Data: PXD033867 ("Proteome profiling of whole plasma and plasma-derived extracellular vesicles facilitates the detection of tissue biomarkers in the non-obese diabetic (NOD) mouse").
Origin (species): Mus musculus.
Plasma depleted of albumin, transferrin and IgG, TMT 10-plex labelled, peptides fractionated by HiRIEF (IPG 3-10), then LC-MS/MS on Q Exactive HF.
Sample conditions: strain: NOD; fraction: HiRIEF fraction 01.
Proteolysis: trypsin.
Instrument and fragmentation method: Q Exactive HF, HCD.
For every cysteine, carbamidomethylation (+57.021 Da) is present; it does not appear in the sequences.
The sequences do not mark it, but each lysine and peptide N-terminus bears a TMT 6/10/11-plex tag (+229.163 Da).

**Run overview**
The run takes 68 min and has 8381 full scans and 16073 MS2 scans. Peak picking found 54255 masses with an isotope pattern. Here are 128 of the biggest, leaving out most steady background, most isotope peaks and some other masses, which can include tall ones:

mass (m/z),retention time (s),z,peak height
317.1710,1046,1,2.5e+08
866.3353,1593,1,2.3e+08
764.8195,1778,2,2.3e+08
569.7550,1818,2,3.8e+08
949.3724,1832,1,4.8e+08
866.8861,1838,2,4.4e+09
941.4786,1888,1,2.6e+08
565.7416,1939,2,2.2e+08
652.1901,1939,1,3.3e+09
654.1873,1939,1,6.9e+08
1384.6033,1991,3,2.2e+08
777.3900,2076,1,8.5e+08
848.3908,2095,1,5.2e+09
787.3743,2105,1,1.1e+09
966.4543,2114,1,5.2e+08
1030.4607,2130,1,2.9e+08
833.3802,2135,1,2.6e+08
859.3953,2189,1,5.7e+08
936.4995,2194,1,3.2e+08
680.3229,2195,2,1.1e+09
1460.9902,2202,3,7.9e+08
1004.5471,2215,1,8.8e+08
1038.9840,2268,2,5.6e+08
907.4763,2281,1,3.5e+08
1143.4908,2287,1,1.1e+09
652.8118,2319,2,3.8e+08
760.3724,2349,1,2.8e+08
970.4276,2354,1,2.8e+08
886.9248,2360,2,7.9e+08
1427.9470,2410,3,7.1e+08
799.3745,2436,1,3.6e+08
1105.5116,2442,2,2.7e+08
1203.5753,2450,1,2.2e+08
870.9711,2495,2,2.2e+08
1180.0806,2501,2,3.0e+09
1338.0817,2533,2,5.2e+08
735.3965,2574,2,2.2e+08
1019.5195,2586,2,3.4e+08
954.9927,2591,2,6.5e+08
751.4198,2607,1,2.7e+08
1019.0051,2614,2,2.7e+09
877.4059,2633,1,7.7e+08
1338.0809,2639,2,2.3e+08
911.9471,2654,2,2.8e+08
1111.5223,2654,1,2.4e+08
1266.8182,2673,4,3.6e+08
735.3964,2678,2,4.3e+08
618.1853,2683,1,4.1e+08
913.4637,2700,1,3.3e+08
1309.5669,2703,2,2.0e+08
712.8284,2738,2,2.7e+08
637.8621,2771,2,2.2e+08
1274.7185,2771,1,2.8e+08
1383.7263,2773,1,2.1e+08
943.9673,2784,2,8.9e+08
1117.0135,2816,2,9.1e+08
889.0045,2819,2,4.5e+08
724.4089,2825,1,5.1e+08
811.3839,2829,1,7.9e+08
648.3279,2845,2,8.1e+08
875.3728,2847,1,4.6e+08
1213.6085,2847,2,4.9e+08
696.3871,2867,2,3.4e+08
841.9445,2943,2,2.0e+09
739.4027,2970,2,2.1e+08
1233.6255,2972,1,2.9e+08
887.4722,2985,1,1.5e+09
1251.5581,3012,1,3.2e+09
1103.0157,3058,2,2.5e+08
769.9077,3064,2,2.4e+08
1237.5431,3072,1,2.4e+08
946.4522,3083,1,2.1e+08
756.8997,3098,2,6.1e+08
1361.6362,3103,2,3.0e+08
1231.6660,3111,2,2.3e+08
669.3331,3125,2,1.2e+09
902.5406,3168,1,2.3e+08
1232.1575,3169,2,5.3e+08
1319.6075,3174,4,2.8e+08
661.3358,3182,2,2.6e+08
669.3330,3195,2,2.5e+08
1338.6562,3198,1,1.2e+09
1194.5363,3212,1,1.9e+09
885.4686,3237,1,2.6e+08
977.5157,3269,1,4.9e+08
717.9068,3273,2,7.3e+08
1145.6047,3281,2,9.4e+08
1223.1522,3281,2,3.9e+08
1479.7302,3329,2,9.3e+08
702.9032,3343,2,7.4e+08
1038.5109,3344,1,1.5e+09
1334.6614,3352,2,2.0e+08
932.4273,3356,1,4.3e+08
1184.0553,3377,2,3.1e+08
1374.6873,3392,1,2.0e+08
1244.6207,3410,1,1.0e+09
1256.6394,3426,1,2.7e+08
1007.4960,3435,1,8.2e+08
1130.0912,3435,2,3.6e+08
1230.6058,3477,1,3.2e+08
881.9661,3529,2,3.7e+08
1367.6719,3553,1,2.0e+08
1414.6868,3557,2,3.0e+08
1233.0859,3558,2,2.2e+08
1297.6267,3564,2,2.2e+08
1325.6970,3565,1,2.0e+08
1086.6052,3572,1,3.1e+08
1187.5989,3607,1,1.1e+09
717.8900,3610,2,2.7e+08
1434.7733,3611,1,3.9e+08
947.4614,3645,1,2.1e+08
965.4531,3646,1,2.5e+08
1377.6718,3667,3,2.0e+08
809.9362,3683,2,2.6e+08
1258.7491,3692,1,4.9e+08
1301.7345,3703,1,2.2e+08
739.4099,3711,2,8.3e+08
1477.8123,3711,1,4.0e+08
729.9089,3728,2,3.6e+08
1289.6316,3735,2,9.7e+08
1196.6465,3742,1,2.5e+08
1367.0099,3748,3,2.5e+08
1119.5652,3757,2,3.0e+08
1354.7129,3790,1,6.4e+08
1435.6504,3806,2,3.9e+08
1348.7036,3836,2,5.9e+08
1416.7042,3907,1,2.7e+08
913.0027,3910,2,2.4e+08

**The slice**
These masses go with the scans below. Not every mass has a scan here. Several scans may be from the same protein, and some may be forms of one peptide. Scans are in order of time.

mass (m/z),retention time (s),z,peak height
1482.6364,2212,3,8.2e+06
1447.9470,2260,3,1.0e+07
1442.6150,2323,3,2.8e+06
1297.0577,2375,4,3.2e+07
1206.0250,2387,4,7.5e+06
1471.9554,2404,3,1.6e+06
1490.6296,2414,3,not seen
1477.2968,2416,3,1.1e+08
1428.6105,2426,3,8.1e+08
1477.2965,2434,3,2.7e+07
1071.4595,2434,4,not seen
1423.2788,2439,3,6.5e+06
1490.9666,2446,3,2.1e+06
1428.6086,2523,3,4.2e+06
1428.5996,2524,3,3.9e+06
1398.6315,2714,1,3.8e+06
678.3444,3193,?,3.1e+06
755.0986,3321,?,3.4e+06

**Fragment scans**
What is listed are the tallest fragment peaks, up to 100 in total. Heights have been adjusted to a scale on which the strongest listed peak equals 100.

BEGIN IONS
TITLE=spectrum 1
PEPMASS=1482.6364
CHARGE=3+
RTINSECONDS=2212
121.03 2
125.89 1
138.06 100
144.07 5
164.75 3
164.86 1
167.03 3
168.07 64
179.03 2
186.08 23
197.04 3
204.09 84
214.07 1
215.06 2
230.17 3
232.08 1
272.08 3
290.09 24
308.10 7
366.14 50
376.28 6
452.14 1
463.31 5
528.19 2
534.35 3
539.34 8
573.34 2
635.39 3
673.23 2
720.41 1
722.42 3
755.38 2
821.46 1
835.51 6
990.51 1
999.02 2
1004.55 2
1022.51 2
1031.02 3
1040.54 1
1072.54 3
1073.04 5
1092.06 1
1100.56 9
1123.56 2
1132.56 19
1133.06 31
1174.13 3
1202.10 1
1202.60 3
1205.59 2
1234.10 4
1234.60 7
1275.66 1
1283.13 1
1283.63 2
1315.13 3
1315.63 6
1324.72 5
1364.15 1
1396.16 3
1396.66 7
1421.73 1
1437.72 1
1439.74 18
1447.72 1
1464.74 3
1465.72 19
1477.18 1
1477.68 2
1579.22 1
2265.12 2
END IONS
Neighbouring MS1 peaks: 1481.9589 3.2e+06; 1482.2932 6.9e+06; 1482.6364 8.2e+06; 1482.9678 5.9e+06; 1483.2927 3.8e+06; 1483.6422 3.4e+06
Assigned peaks: 138.06 oxonium HexNAc fragment, 144.07 oxonium HexNAc fragment, 168.07 oxonium HexNAc-2H2O, 186.08 oxonium HexNAc-H2O, 204.09 oxonium HexNAc, 230.17 whole tag, 366.14 oxonium HexHexNAc, 376.28 y1+, 528.19 oxonium Hex2HexNAc, 539.34 y2+, 573.34 b3+, 720.41 b4+, 755.38 Y1+++, 821.46 b5+, 1031.02 Y0++, 1132.56 Y1++, 1133.06 Y1++ isotope, 1205.59 Y1+Fuc++, 1234.10 Y2++, 1234.60 Y2++ isotope, 1315.13 Y3++, 1315.63 Y3++ isotope, 1396.16 Y4++, 1396.66 Y4++ isotope, 1477.18 Y5++, 1477.68 Y5++ isotope
Interpretation: LTEFTHNSTM[Oxidation]DYK with an N-glycan of about 2385 Da, composition not settled
Estimated confidence: fairly confident, 90%
Protein: Complement factor H (Cfh, P06909)

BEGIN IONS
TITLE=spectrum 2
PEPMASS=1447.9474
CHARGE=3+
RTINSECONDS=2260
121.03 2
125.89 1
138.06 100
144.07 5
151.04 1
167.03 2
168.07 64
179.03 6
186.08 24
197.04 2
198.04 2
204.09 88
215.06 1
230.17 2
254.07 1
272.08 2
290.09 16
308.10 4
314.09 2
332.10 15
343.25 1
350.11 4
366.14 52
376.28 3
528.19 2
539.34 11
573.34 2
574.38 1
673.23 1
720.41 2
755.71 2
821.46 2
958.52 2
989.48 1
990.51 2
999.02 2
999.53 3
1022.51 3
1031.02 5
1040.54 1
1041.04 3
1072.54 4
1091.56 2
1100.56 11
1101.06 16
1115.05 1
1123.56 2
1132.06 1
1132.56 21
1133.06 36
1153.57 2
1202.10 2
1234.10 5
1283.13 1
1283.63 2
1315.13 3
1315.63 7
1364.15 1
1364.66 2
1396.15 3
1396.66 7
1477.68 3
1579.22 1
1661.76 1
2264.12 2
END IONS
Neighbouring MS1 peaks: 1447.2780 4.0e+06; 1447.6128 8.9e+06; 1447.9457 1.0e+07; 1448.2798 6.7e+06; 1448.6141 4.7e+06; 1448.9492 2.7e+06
Assigned peaks: 138.06 oxonium HexNAc fragment, 144.07 oxonium HexNAc fragment, 168.07 oxonium HexNAc-2H2O, 186.08 oxonium HexNAc-H2O, 204.09 oxonium HexNAc, 230.17 whole tag, 343.25 b1+, 366.14 oxonium HexHexNAc, 376.28 y1+, 528.19 oxonium Hex2HexNAc, 539.34 y2+, 573.34 b3+, 720.41 b4+, 821.46 b5+, 958.52 b6+, 989.48 y6+, 1031.02 Y0++, 1132.56 Y1++, 1133.06 Y1++ isotope, 1234.10 Y2++, 1315.13 Y3++, 1315.63 Y3++ isotope, 1396.15 Y4++, 1396.66 Y4++ isotope, 2264.12 Y1+
Interpretation: LTEFTHNSTM[Oxidation]DYK carrying about 2279 Da of N-glycan of unsettled composition, taking the precursor as the M+2 isotope peak
Estimated confidence: fairly confident, 90%
Protein: Complement factor H (Cfh, P06909)

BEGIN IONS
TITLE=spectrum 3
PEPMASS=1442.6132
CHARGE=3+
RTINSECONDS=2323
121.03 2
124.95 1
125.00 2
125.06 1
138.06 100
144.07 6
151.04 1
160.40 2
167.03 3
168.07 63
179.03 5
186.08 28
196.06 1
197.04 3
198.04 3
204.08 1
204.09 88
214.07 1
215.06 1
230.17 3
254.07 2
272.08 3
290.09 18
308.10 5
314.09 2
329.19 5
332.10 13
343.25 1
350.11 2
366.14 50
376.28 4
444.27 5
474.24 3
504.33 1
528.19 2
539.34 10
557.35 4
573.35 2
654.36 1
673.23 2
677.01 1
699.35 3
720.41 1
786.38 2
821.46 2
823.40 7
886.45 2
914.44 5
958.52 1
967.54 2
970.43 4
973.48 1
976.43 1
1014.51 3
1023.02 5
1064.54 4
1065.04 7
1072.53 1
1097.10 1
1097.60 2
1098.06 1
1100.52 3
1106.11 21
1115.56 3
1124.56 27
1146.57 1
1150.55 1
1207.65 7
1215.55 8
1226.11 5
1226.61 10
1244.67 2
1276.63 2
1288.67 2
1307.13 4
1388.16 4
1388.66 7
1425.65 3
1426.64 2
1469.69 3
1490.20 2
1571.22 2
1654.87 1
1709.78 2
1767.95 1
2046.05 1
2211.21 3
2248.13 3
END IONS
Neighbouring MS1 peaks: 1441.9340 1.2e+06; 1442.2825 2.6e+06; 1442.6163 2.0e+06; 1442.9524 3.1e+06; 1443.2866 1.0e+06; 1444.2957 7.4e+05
Assigned peaks: 138.06 oxonium HexNAc fragment, 144.07 oxonium HexNAc fragment, 168.07 oxonium HexNAc-2H2O, 186.08 oxonium HexNAc-H2O, 204.09 oxonium HexNAc, 230.17 whole tag, 343.25 b1+, 366.14 oxonium HexHexNAc, 376.28 y1+, 528.19 oxonium Hex2HexNAc, 539.34 y2+, 573.35 b3+, 654.36 y3+, 720.41 b4+, 821.46 b5+, 886.45 y5+, 958.52 b6+, 973.48 y6+, 1023.02 Y0++, 1124.56 Y1++, 1226.11 Y2++, 1226.61 Y2++ isotope, 1307.13 Y3++, 1388.16 Y4++, 1388.66 Y4++ isotope, 2248.13 Y1+
Interpretation: LTEFTHNSTMDYK plus an N-glycan near 2279 Da; its composition is open, taking the precursor as the M+2 isotope peak
Estimated confidence: fairly confident, 90%
Protein: Complement factor H (Cfh, P06909)

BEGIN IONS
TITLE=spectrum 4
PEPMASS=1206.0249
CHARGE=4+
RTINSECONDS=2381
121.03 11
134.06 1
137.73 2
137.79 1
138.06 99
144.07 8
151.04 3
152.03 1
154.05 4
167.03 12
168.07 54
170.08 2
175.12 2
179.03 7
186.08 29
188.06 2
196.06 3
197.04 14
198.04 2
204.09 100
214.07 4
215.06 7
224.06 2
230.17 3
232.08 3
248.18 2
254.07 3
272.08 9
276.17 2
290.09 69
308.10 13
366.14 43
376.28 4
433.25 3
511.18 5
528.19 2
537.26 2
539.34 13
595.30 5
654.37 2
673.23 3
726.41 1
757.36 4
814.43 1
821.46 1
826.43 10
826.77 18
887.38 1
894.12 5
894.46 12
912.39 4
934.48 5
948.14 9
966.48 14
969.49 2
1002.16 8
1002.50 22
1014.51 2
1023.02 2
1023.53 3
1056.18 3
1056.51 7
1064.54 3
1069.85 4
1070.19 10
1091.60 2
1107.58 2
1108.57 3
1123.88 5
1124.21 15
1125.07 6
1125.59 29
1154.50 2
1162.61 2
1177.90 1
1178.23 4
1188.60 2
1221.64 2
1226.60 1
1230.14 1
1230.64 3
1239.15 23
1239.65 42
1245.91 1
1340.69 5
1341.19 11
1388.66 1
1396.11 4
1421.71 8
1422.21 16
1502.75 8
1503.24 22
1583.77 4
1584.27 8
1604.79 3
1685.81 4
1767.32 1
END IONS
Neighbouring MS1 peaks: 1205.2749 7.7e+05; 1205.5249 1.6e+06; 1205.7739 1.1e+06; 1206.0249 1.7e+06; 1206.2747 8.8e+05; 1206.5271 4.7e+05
Assigned peaks: no assignments
Interpretation: unassigned

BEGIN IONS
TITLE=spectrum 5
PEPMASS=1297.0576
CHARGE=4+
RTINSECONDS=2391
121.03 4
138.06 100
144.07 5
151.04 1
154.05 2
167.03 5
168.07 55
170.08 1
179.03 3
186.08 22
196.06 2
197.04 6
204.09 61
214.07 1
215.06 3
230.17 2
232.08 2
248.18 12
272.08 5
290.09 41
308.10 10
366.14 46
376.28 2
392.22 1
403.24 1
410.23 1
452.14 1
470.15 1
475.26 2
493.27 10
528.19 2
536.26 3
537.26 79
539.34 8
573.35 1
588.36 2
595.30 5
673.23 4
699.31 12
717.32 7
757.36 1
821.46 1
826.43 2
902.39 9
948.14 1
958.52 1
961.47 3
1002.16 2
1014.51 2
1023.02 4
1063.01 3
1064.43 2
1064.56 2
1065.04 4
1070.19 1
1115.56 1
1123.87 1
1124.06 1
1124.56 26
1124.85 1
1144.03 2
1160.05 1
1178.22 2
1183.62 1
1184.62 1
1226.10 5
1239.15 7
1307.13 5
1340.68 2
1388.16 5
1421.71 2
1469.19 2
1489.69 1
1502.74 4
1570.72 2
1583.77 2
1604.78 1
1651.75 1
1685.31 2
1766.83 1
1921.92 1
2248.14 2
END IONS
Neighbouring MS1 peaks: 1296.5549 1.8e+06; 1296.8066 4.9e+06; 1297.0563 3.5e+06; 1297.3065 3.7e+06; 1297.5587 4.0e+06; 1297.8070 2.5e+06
Assigned peaks: 138.06 oxonium HexNAc fragment, 144.07 oxonium HexNAc fragment, 168.07 oxonium HexNAc-2H2O, 186.08 oxonium HexNAc-H2O, 204.09 oxonium HexNAc, 230.17 whole tag, 366.14 oxonium HexHexNAc, 376.28 y1+, 528.19 oxonium Hex2HexNAc, 539.34 y2+, 573.35 b3+, 821.46 b5+, 958.52 b6+, 1023.02 Y0++, 1124.56 Y1++, 1226.10 Y2++, 1307.13 Y3++, 1388.16 Y4++, 1469.19 Y5++, 1489.69 b11-NH3+, 1651.75 b12-H2O+, 2248.14 Y1+
Interpretation: LTEFTHNSTMDYK carrying about 3139 Da of N-glycan of unsettled composition, taking the precursor as the M+1 isotope peak
Estimated confidence: fairly confident, 90%
Protein: Complement factor H (Cfh, P06909)

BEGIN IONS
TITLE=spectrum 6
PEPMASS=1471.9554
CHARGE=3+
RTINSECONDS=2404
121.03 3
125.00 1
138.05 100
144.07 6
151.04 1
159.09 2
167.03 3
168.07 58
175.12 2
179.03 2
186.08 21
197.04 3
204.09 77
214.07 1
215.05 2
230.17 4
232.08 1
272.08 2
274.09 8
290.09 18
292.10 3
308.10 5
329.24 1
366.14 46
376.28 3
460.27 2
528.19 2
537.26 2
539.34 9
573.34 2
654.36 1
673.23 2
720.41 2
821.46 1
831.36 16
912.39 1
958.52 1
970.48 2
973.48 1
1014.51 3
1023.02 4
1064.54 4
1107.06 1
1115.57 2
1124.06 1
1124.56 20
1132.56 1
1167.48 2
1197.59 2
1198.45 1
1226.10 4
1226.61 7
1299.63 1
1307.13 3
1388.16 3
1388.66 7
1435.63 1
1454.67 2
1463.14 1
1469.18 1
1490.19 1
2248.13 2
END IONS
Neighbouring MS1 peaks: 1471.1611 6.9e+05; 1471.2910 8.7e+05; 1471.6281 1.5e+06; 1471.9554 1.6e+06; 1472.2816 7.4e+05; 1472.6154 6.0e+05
Assigned peaks: 138.05 oxonium HexNAc fragment, 144.07 oxonium HexNAc fragment, 168.07 oxonium HexNAc-2H2O, 186.08 oxonium HexNAc-H2O, 204.09 oxonium HexNAc, 230.17 whole tag, 274.09 oxonium NeuAc-H2O, 290.09 oxonium NeuGc-H2O, 292.10 oxonium NeuAc, 308.10 oxonium NeuGc, 366.14 oxonium HexHexNAc, 376.28 y1+, 528.19 oxonium Hex2HexNAc, 539.34 y2+, 573.34 b3+, 654.36 y3+, 720.41 b4+, 821.46 b5+, 958.52 b6+, 973.48 y6+, 1023.02 Y0++, 1124.56 Y1++, 1197.59 Y1+Fuc++, 1226.10 Y2++, 1226.61 Y2++ isotope, 1307.13 Y3++, 1388.16 Y4++, 1388.66 Y4++ isotope, 1469.18 Y5++, 2248.13 Y1+
Interpretation: LTEFTHN[Glycan:HexNAc4Hex5Fuc1NeuAc1NeuGc1]STMDYK via the M+2 peak
Estimated confidence: fairly confident, 90%
Protein: Complement factor H (Cfh, P06909)

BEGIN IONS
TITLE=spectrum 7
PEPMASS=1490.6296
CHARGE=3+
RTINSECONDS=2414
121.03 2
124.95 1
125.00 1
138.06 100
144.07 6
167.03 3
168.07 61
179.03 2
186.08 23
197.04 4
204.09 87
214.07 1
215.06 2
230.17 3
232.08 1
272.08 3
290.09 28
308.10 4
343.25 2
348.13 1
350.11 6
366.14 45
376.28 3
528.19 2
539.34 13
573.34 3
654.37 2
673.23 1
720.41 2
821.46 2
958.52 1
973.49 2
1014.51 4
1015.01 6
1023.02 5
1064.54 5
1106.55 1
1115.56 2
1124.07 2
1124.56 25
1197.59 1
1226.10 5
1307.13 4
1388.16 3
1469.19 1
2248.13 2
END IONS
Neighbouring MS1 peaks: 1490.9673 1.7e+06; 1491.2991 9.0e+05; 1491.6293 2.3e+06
Assigned peaks: 138.06 oxonium HexNAc fragment, 144.07 oxonium HexNAc fragment, 168.07 oxonium HexNAc-2H2O, 186.08 oxonium HexNAc-H2O, 204.09 oxonium HexNAc, 230.17 whole tag, 290.09 oxonium NeuGc-H2O, 308.10 oxonium NeuGc, 343.25 b1+, 366.14 oxonium HexHexNAc, 376.28 y1+, 528.19 oxonium Hex2HexNAc, 539.34 y2+, 573.34 b3+, 654.37 y3+, 720.41 b4+, 821.46 b5+, 958.52 b6+, 973.49 y6+, 1023.02 Y0++, 1124.56 Y1++, 1197.59 Y1+Fuc++, 1226.10 Y2++, 1307.13 Y3++, 1388.16 Y4++, 1469.19 Y5++, 2248.13 Y1+
Interpretation: LTEFTHN[Glycan:HexNAc5Hex4Fuc1NeuGc2]STMDYK via the M+1 peak
Estimated confidence: fairly confident, 90%
Protein: Complement factor H (Cfh, P06909)

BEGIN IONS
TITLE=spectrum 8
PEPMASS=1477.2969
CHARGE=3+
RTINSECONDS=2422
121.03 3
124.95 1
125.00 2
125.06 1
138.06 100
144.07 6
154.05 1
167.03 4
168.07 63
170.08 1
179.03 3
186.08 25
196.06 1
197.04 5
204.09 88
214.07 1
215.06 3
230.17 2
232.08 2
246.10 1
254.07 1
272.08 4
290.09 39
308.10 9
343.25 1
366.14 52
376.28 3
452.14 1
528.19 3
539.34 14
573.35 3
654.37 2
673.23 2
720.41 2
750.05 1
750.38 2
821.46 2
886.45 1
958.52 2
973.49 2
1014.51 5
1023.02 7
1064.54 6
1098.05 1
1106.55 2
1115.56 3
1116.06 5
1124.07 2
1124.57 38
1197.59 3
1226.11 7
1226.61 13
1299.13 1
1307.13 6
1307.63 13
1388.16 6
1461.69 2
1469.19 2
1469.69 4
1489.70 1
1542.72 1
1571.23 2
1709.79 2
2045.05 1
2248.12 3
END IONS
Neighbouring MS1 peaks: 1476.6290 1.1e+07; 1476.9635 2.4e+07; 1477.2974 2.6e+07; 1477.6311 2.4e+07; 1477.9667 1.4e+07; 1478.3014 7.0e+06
Assigned peaks: 138.06 oxonium HexNAc fragment, 144.07 oxonium HexNAc fragment, 168.07 oxonium HexNAc-2H2O, 186.08 oxonium HexNAc-H2O, 204.09 oxonium HexNAc, 230.17 whole tag, 290.09 oxonium NeuGc-H2O, 308.10 oxonium NeuGc, 343.25 b1+, 366.14 oxonium HexHexNAc, 376.28 y1+, 528.19 oxonium Hex2HexNAc, 539.34 y2+, 573.35 b3+, 654.37 y3+, 720.41 b4+, 750.05 Y1+++, 750.38 Y1+++ isotope, 821.46 b5+, 886.45 y5+, 958.52 b6+, 973.49 y6+, 1023.02 Y0++, 1124.57 Y1++, 1197.59 Y1+Fuc++, 1226.11 Y2++, 1226.61 Y2++ isotope, 1299.13 Y2+Fuc++, 1307.13 Y3++, 1307.63 y9-H2O+, 1388.16 Y4++, 1469.19 Y5++, 1469.69 Y5++ isotope, 2045.05 Y0+, 2248.12 Y1+
Interpretation: LTEFTHN[Glycan:HexNAc4Hex5Fuc1NeuGc2]STMDYK via the M+2 peak
Estimated confidence: fairly confident, 90%
Protein: Complement factor H (Cfh, P06909)

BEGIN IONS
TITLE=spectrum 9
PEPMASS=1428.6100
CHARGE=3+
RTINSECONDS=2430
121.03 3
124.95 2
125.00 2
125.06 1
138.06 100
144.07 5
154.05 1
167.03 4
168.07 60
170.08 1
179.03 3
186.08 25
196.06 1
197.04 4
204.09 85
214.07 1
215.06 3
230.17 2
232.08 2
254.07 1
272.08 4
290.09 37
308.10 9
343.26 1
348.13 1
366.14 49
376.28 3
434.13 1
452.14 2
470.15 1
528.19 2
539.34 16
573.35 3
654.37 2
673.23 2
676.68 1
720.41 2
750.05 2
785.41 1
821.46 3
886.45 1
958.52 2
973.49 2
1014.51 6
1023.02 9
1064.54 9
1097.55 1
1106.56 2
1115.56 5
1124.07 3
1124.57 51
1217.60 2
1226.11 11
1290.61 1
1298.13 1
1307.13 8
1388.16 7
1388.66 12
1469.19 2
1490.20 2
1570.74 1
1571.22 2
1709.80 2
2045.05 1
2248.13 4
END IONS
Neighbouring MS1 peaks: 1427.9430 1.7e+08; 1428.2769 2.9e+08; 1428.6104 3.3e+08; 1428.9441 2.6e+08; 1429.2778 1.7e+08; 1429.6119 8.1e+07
Assigned peaks: 138.06 oxonium HexNAc fragment, 144.07 oxonium HexNAc fragment, 168.07 oxonium HexNAc-2H2O, 186.08 oxonium HexNAc-H2O, 204.09 oxonium HexNAc, 230.17 whole tag, 290.09 oxonium NeuGc-H2O, 308.10 oxonium NeuGc, 343.26 b1+, 366.14 oxonium HexHexNAc, 376.28 y1+, 528.19 oxonium Hex2HexNAc, 539.34 y2+, 573.35 b3+, 654.37 y3+, 720.41 b4+, 750.05 Y1+++, 785.41 y4+, 821.46 b5+, 886.45 y5+, 958.52 b6+, 973.49 y6+, 1023.02 Y0++, 1124.57 Y1++, 1226.11 Y2++, 1307.13 Y3++, 1388.16 Y4++, 1388.66 Y4++ isotope, 1469.19 Y5++, 2045.05 Y0+, 2248.13 Y1+
Interpretation: LTEFTHN[Glycan:HexNAc4Hex5NeuGc2]STMDYK via the M+2 peak
Estimated confidence: fairly confident, 90%
Protein: Complement factor H (Cfh, P06909)

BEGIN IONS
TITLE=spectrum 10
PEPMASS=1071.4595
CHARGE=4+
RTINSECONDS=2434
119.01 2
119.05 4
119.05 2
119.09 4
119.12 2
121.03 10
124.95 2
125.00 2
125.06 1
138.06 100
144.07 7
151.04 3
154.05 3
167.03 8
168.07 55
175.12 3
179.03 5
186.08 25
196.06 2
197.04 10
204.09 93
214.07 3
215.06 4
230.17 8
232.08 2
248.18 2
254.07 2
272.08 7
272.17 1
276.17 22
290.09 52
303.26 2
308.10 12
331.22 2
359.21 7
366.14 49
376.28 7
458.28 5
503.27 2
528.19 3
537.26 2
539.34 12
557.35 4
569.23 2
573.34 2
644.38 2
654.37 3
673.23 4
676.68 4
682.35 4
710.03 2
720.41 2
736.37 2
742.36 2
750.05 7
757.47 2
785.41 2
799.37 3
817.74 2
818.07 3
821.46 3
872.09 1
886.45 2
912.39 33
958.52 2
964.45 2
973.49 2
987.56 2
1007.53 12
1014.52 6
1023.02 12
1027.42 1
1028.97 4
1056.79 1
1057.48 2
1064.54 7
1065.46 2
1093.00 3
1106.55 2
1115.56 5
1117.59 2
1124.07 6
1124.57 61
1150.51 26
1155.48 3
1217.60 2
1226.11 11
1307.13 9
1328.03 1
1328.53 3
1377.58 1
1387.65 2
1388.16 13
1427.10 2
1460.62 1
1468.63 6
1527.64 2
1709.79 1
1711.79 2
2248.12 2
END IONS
Assigned peaks: 138.06 oxonium HexNAc fragment, 144.07 oxonium HexNAc fragment, 168.07 oxonium HexNAc-2H2O, 186.08 oxonium HexNAc-H2O, 204.09 oxonium HexNAc, 230.17 whole tag, 290.09 oxonium NeuGc-H2O, 308.10 oxonium NeuGc, 366.14 oxonium HexHexNAc, 376.28 y1+, 528.19 oxonium Hex2HexNAc, 539.34 y2+, 573.34 b3+, 654.37 y3+, 682.35 Y0+++, 720.41 b4+, 750.05 Y1+++, 785.41 y4+, 817.74 Y2+++, 818.07 Y2+++ isotope, 821.46 b5+, 886.45 y5+, 958.52 b6+, 973.49 y6+, 1023.02 Y0++, 1124.57 Y1++, 1226.11 Y2++, 1307.13 Y3++, 1388.16 Y4++, 2248.12 Y1+
Interpretation: LTEFTHN[Glycan:HexNAc4Hex5NeuGc2]STMDYK via the M+1 peak
Estimated confidence: fairly confident, 90%
Protein: Complement factor H (Cfh, P06909)

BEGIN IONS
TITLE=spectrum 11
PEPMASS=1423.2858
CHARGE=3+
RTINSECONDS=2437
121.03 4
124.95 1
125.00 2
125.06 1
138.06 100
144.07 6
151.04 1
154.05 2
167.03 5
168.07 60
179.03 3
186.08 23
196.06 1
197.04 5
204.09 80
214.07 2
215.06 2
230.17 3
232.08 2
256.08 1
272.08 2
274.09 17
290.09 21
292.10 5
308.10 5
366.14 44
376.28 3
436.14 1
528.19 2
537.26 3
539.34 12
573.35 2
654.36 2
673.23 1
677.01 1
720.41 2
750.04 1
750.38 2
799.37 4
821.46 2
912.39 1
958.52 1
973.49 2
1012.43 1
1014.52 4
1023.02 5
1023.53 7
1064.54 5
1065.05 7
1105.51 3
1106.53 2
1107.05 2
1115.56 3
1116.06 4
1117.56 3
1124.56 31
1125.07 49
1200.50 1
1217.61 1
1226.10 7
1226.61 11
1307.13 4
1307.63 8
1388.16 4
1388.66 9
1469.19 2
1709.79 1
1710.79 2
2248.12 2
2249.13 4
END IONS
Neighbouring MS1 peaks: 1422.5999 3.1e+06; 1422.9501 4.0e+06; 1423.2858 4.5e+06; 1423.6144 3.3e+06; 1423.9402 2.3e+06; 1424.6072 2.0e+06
Assigned peaks: 138.06 oxonium HexNAc fragment, 144.07 oxonium HexNAc fragment, 168.07 oxonium HexNAc-2H2O, 186.08 oxonium HexNAc-H2O, 204.09 oxonium HexNAc, 230.17 whole tag, 274.09 oxonium NeuAc-H2O, 290.09 oxonium NeuGc-H2O, 292.10 oxonium NeuAc, 308.10 oxonium NeuGc, 366.14 oxonium HexHexNAc, 376.28 y1+, 528.19 oxonium Hex2HexNAc, 539.34 y2+, 573.35 b3+, 654.36 y3+, 720.41 b4+, 750.04 Y1+++, 750.38 Y1+++ isotope, 821.46 b5+, 958.52 b6+, 973.49 y6+, 1023.02 Y0++, 1023.53 Y0++ isotope, 1124.56 Y1++, 1125.07 Y1++ isotope, 1226.10 Y2++, 1226.61 Y2++ isotope, 1307.13 Y3++, 1307.63 y9-H2O+, 1388.16 Y4++, 1388.66 Y4++ isotope, 1469.19 Y5++, 2248.12 Y1+, 2249.13 Y1+ isotope
Interpretation: LTEFTHN[Glycan:HexNAc4Hex5NeuAc1NeuGc1]STMDYK via the M+2 peak
Estimated confidence: fairly confident, 90%
Protein: Complement factor H (Cfh, P06909)

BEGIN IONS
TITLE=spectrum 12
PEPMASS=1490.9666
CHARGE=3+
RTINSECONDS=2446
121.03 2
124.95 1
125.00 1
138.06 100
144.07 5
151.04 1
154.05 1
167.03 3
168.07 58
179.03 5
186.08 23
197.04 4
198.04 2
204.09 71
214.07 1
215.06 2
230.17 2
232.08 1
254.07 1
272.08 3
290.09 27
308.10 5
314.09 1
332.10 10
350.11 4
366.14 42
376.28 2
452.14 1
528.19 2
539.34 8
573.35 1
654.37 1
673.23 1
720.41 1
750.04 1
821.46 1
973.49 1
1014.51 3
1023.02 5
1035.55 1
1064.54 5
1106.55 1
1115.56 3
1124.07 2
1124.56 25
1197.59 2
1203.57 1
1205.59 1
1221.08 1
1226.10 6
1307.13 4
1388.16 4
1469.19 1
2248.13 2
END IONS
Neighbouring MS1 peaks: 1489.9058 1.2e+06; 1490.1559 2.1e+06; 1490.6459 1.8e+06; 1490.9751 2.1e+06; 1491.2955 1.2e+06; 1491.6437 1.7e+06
Assigned peaks: 138.06 oxonium HexNAc fragment, 144.07 oxonium HexNAc fragment, 168.07 oxonium HexNAc-2H2O, 186.08 oxonium HexNAc-H2O, 204.09 oxonium HexNAc, 230.17 whole tag, 290.09 oxonium NeuGc-H2O, 308.10 oxonium NeuGc, 366.14 oxonium HexHexNAc, 376.28 y1+, 528.19 oxonium Hex2HexNAc, 539.34 y2+, 573.35 b3+, 654.37 y3+, 720.41 b4+, 750.04 Y1+++, 821.46 b5+, 973.49 y6+, 1023.02 Y0++, 1124.56 Y1++, 1197.59 Y1+Fuc++, 1226.10 Y2++, 1307.13 Y3++, 1388.16 Y4++, 1469.19 Y5++, 2248.13 Y1+
Interpretation: LTEFTHN[Glycan:HexNAc5Hex4Fuc1NeuGc2]STMDYK via the M+2 peak
Estimated confidence: fairly confident, 90%
Protein: Complement factor H (Cfh, P06909)

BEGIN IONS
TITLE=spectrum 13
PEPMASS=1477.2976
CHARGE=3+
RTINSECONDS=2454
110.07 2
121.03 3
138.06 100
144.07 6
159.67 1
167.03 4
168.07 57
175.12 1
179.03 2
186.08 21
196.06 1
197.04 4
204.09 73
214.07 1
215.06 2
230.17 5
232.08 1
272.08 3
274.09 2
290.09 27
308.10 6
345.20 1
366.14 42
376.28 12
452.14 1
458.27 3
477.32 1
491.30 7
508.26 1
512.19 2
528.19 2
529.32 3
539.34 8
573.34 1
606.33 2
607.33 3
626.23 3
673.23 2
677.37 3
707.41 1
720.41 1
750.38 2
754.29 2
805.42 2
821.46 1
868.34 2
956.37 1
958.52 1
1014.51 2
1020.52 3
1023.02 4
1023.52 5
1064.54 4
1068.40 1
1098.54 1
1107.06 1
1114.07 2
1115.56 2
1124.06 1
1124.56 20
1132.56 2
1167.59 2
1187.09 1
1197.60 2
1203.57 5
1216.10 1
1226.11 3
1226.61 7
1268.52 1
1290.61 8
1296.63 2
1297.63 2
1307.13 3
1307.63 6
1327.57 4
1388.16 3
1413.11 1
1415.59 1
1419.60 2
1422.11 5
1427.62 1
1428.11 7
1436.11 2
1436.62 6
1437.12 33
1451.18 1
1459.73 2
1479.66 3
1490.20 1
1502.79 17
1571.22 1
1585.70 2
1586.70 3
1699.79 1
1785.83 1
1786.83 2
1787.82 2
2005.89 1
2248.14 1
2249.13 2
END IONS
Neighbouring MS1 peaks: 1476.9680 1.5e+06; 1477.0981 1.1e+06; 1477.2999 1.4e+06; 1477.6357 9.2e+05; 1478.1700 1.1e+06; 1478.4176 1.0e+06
Assigned peaks: 110.07 imm. H, 138.06 oxonium HexNAc fragment, 144.07 oxonium HexNAc fragment, 168.07 oxonium HexNAc-2H2O, 186.08 oxonium HexNAc-H2O, 204.09 oxonium HexNAc, 230.17 whole tag, 290.09 oxonium NeuGc-H2O, 308.10 oxonium NeuGc, 366.14 oxonium HexHexNAc, 376.28 y1+, 512.19 oxonium HexHexNAcFuc, 528.19 oxonium Hex2HexNAc, 539.34 y2+, 573.34 b3+, 720.41 b4+, 821.46 b5+, 958.52 b6+, 1023.02 Y0++, 1023.52 Y0++ isotope, 1124.56 Y1++, 1197.60 Y1+Fuc++, 1226.11 Y2++, 1226.61 Y2++ isotope, 1307.13 Y3++, 1307.63 y9-H2O+, 1388.16 Y4++
Interpretation: LTEFTHN[Glycan:HexNAc4Hex5Fuc1NeuGc2]STMDYK via the M+2 peak
Estimated confidence: fairly confident, 90%
Protein: Complement factor H (Cfh, P06909)

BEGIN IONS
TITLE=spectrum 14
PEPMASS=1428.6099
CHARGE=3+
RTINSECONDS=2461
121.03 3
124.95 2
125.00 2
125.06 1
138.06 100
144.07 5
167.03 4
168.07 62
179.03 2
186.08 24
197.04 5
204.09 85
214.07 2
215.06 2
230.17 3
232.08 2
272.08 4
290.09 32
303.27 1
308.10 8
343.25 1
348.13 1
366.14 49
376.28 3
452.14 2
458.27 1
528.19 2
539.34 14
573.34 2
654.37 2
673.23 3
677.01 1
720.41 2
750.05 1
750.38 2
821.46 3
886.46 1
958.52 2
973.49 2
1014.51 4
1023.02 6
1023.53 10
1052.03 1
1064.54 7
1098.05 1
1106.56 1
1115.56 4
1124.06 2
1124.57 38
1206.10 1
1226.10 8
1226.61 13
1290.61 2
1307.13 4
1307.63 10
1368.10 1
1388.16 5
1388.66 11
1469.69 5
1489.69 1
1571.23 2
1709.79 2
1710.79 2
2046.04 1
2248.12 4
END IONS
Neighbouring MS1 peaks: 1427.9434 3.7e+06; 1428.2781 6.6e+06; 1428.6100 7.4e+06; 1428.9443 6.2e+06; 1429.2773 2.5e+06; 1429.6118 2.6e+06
Assigned peaks: 138.06 oxonium HexNAc fragment, 144.07 oxonium HexNAc fragment, 168.07 oxonium HexNAc-2H2O, 186.08 oxonium HexNAc-H2O, 204.09 oxonium HexNAc, 230.17 whole tag, 290.09 oxonium NeuGc-H2O, 308.10 oxonium NeuGc, 343.25 b1+, 366.14 oxonium HexHexNAc, 376.28 y1+, 528.19 oxonium Hex2HexNAc, 539.34 y2+, 573.34 b3+, 654.37 y3+, 720.41 b4+, 750.05 Y1+++, 750.38 Y1+++ isotope, 821.46 b5+, 886.46 y5+, 958.52 b6+, 973.49 y6+, 1023.02 Y0++, 1023.53 Y0++ isotope, 1124.57 Y1++, 1226.10 Y2++, 1226.61 Y2++ isotope, 1307.13 Y3++, 1307.63 y9-H2O+, 1388.16 Y4++, 1388.66 Y4++ isotope, 1489.69 b11-NH3+, 2248.12 Y1+
Interpretation: LTEFTHN[Glycan:HexNAc4Hex5NeuGc2]STMDYK via the M+2 peak
Estimated confidence: fairly confident, 90%
Protein: Complement factor H (Cfh, P06909)

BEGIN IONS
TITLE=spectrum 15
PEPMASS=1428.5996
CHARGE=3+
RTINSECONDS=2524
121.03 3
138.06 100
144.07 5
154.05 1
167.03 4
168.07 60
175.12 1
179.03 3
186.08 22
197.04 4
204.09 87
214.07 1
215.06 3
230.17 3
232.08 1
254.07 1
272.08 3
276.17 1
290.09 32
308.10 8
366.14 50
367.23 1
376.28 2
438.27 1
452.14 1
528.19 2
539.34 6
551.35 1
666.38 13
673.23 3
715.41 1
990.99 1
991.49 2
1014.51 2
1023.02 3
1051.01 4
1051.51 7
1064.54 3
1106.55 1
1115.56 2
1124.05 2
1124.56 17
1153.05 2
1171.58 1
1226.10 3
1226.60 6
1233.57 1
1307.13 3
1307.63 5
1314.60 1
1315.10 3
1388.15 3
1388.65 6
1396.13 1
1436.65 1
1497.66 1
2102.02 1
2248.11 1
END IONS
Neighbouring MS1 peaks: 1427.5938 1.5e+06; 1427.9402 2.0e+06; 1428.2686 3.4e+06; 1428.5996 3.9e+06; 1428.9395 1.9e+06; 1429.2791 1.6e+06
Assigned peaks: no assignments
Interpretation: no reliable match

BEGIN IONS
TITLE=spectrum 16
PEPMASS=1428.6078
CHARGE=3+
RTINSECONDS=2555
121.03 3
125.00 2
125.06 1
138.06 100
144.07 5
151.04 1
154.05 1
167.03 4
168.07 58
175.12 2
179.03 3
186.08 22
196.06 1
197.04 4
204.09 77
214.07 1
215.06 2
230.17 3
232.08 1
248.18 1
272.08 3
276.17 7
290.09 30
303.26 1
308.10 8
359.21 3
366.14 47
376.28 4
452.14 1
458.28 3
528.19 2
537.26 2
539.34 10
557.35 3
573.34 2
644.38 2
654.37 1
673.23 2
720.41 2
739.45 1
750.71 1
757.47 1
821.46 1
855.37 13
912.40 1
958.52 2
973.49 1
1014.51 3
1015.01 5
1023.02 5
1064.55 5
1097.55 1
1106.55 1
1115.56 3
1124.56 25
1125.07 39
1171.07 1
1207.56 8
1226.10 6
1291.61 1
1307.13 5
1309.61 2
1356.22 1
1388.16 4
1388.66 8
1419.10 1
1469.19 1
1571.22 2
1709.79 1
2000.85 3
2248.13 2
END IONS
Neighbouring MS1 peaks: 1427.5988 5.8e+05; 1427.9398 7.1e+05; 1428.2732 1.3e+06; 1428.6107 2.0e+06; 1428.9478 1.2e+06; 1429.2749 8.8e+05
Assigned peaks: 138.06 oxonium HexNAc fragment, 144.07 oxonium HexNAc fragment, 168.07 oxonium HexNAc-2H2O, 186.08 oxonium HexNAc-H2O, 204.09 oxonium HexNAc, 230.17 whole tag, 290.09 oxonium NeuGc-H2O, 308.10 oxonium NeuGc, 366.14 oxonium HexHexNAc, 376.28 y1+, 528.19 oxonium Hex2HexNAc, 539.34 y2+, 573.34 b3+, 654.37 y3+, 720.41 b4+, 821.46 b5+, 958.52 b6+, 973.49 y6+, 1023.02 Y0++, 1124.56 Y1++, 1125.07 Y1++ isotope, 1207.56 y8-NH3+, 1226.10 Y2++, 1307.13 Y3++, 1388.16 Y4++, 1388.66 Y4++ isotope, 1469.19 Y5++, 2248.13 Y1+
Interpretation: LTEFTHN[Glycan:HexNAc4Hex5NeuGc2]STMDYK via the M+2 peak
Estimated confidence: fairly confident, 90%
Protein: Complement factor H (Cfh, P06909)

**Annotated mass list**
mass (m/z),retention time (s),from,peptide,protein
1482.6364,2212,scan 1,"LTEFTHNSTM[Oxidation]DYK with an N-glycan of about 2385 Da, composition not settled",Cfh
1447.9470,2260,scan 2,"LTEFTHNSTM[Oxidation]DYK plus an N-glycan near 2279 Da; its composition is open, taking the precursor as the M+2 isotope peak",Cfh
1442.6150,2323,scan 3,"LTEFTHNSTMDYK, glycosylated (about 2279 Da of glycan, composition uncertain), taking the precursor as the M+2 isotope peak",Cfh
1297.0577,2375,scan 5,"LTEFTHNSTMDYK with an N-glycan of about 3139 Da, composition not settled, taking the precursor as the M+1 isotope peak",Cfh
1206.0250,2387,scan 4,unknown,-
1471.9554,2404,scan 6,LTEFTHN[Glycan:HexNAc4Hex5Fuc1NeuAc1NeuGc1]STMDYK via the M+2 peak,Cfh
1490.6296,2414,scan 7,LTEFTHN[Glycan:HexNAc5Hex4Fuc1NeuGc2]STMDYK via the M+1 peak,Cfh
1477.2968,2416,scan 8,LTEFTHN[Glycan:HexNAc4Hex5Fuc1NeuGc2]STMDYK via the M+2 peak,Cfh
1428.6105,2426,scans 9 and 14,LTEFTHN[Glycan:HexNAc4Hex5NeuGc2]STMDYK via the M+2 peak,Cfh
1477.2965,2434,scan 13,LTEFTHN[Glycan:HexNAc4Hex5Fuc1NeuGc2]STMDYK via the M+2 peak,Cfh
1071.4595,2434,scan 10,LTEFTHN[Glycan:HexNAc4Hex5NeuGc2]STMDYK via the M+1 peak,Cfh
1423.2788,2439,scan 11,LTEFTHN[Glycan:HexNAc4Hex5NeuAc1NeuGc1]STMDYK via the M+2 peak,Cfh
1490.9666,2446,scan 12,LTEFTHN[Glycan:HexNAc5Hex4Fuc1NeuGc2]STMDYK via the M+2 peak,Cfh
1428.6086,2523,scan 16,LTEFTHN[Glycan:HexNAc4Hex5NeuGc2]STMDYK via the M+2 peak,Cfh
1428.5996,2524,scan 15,unknown,-
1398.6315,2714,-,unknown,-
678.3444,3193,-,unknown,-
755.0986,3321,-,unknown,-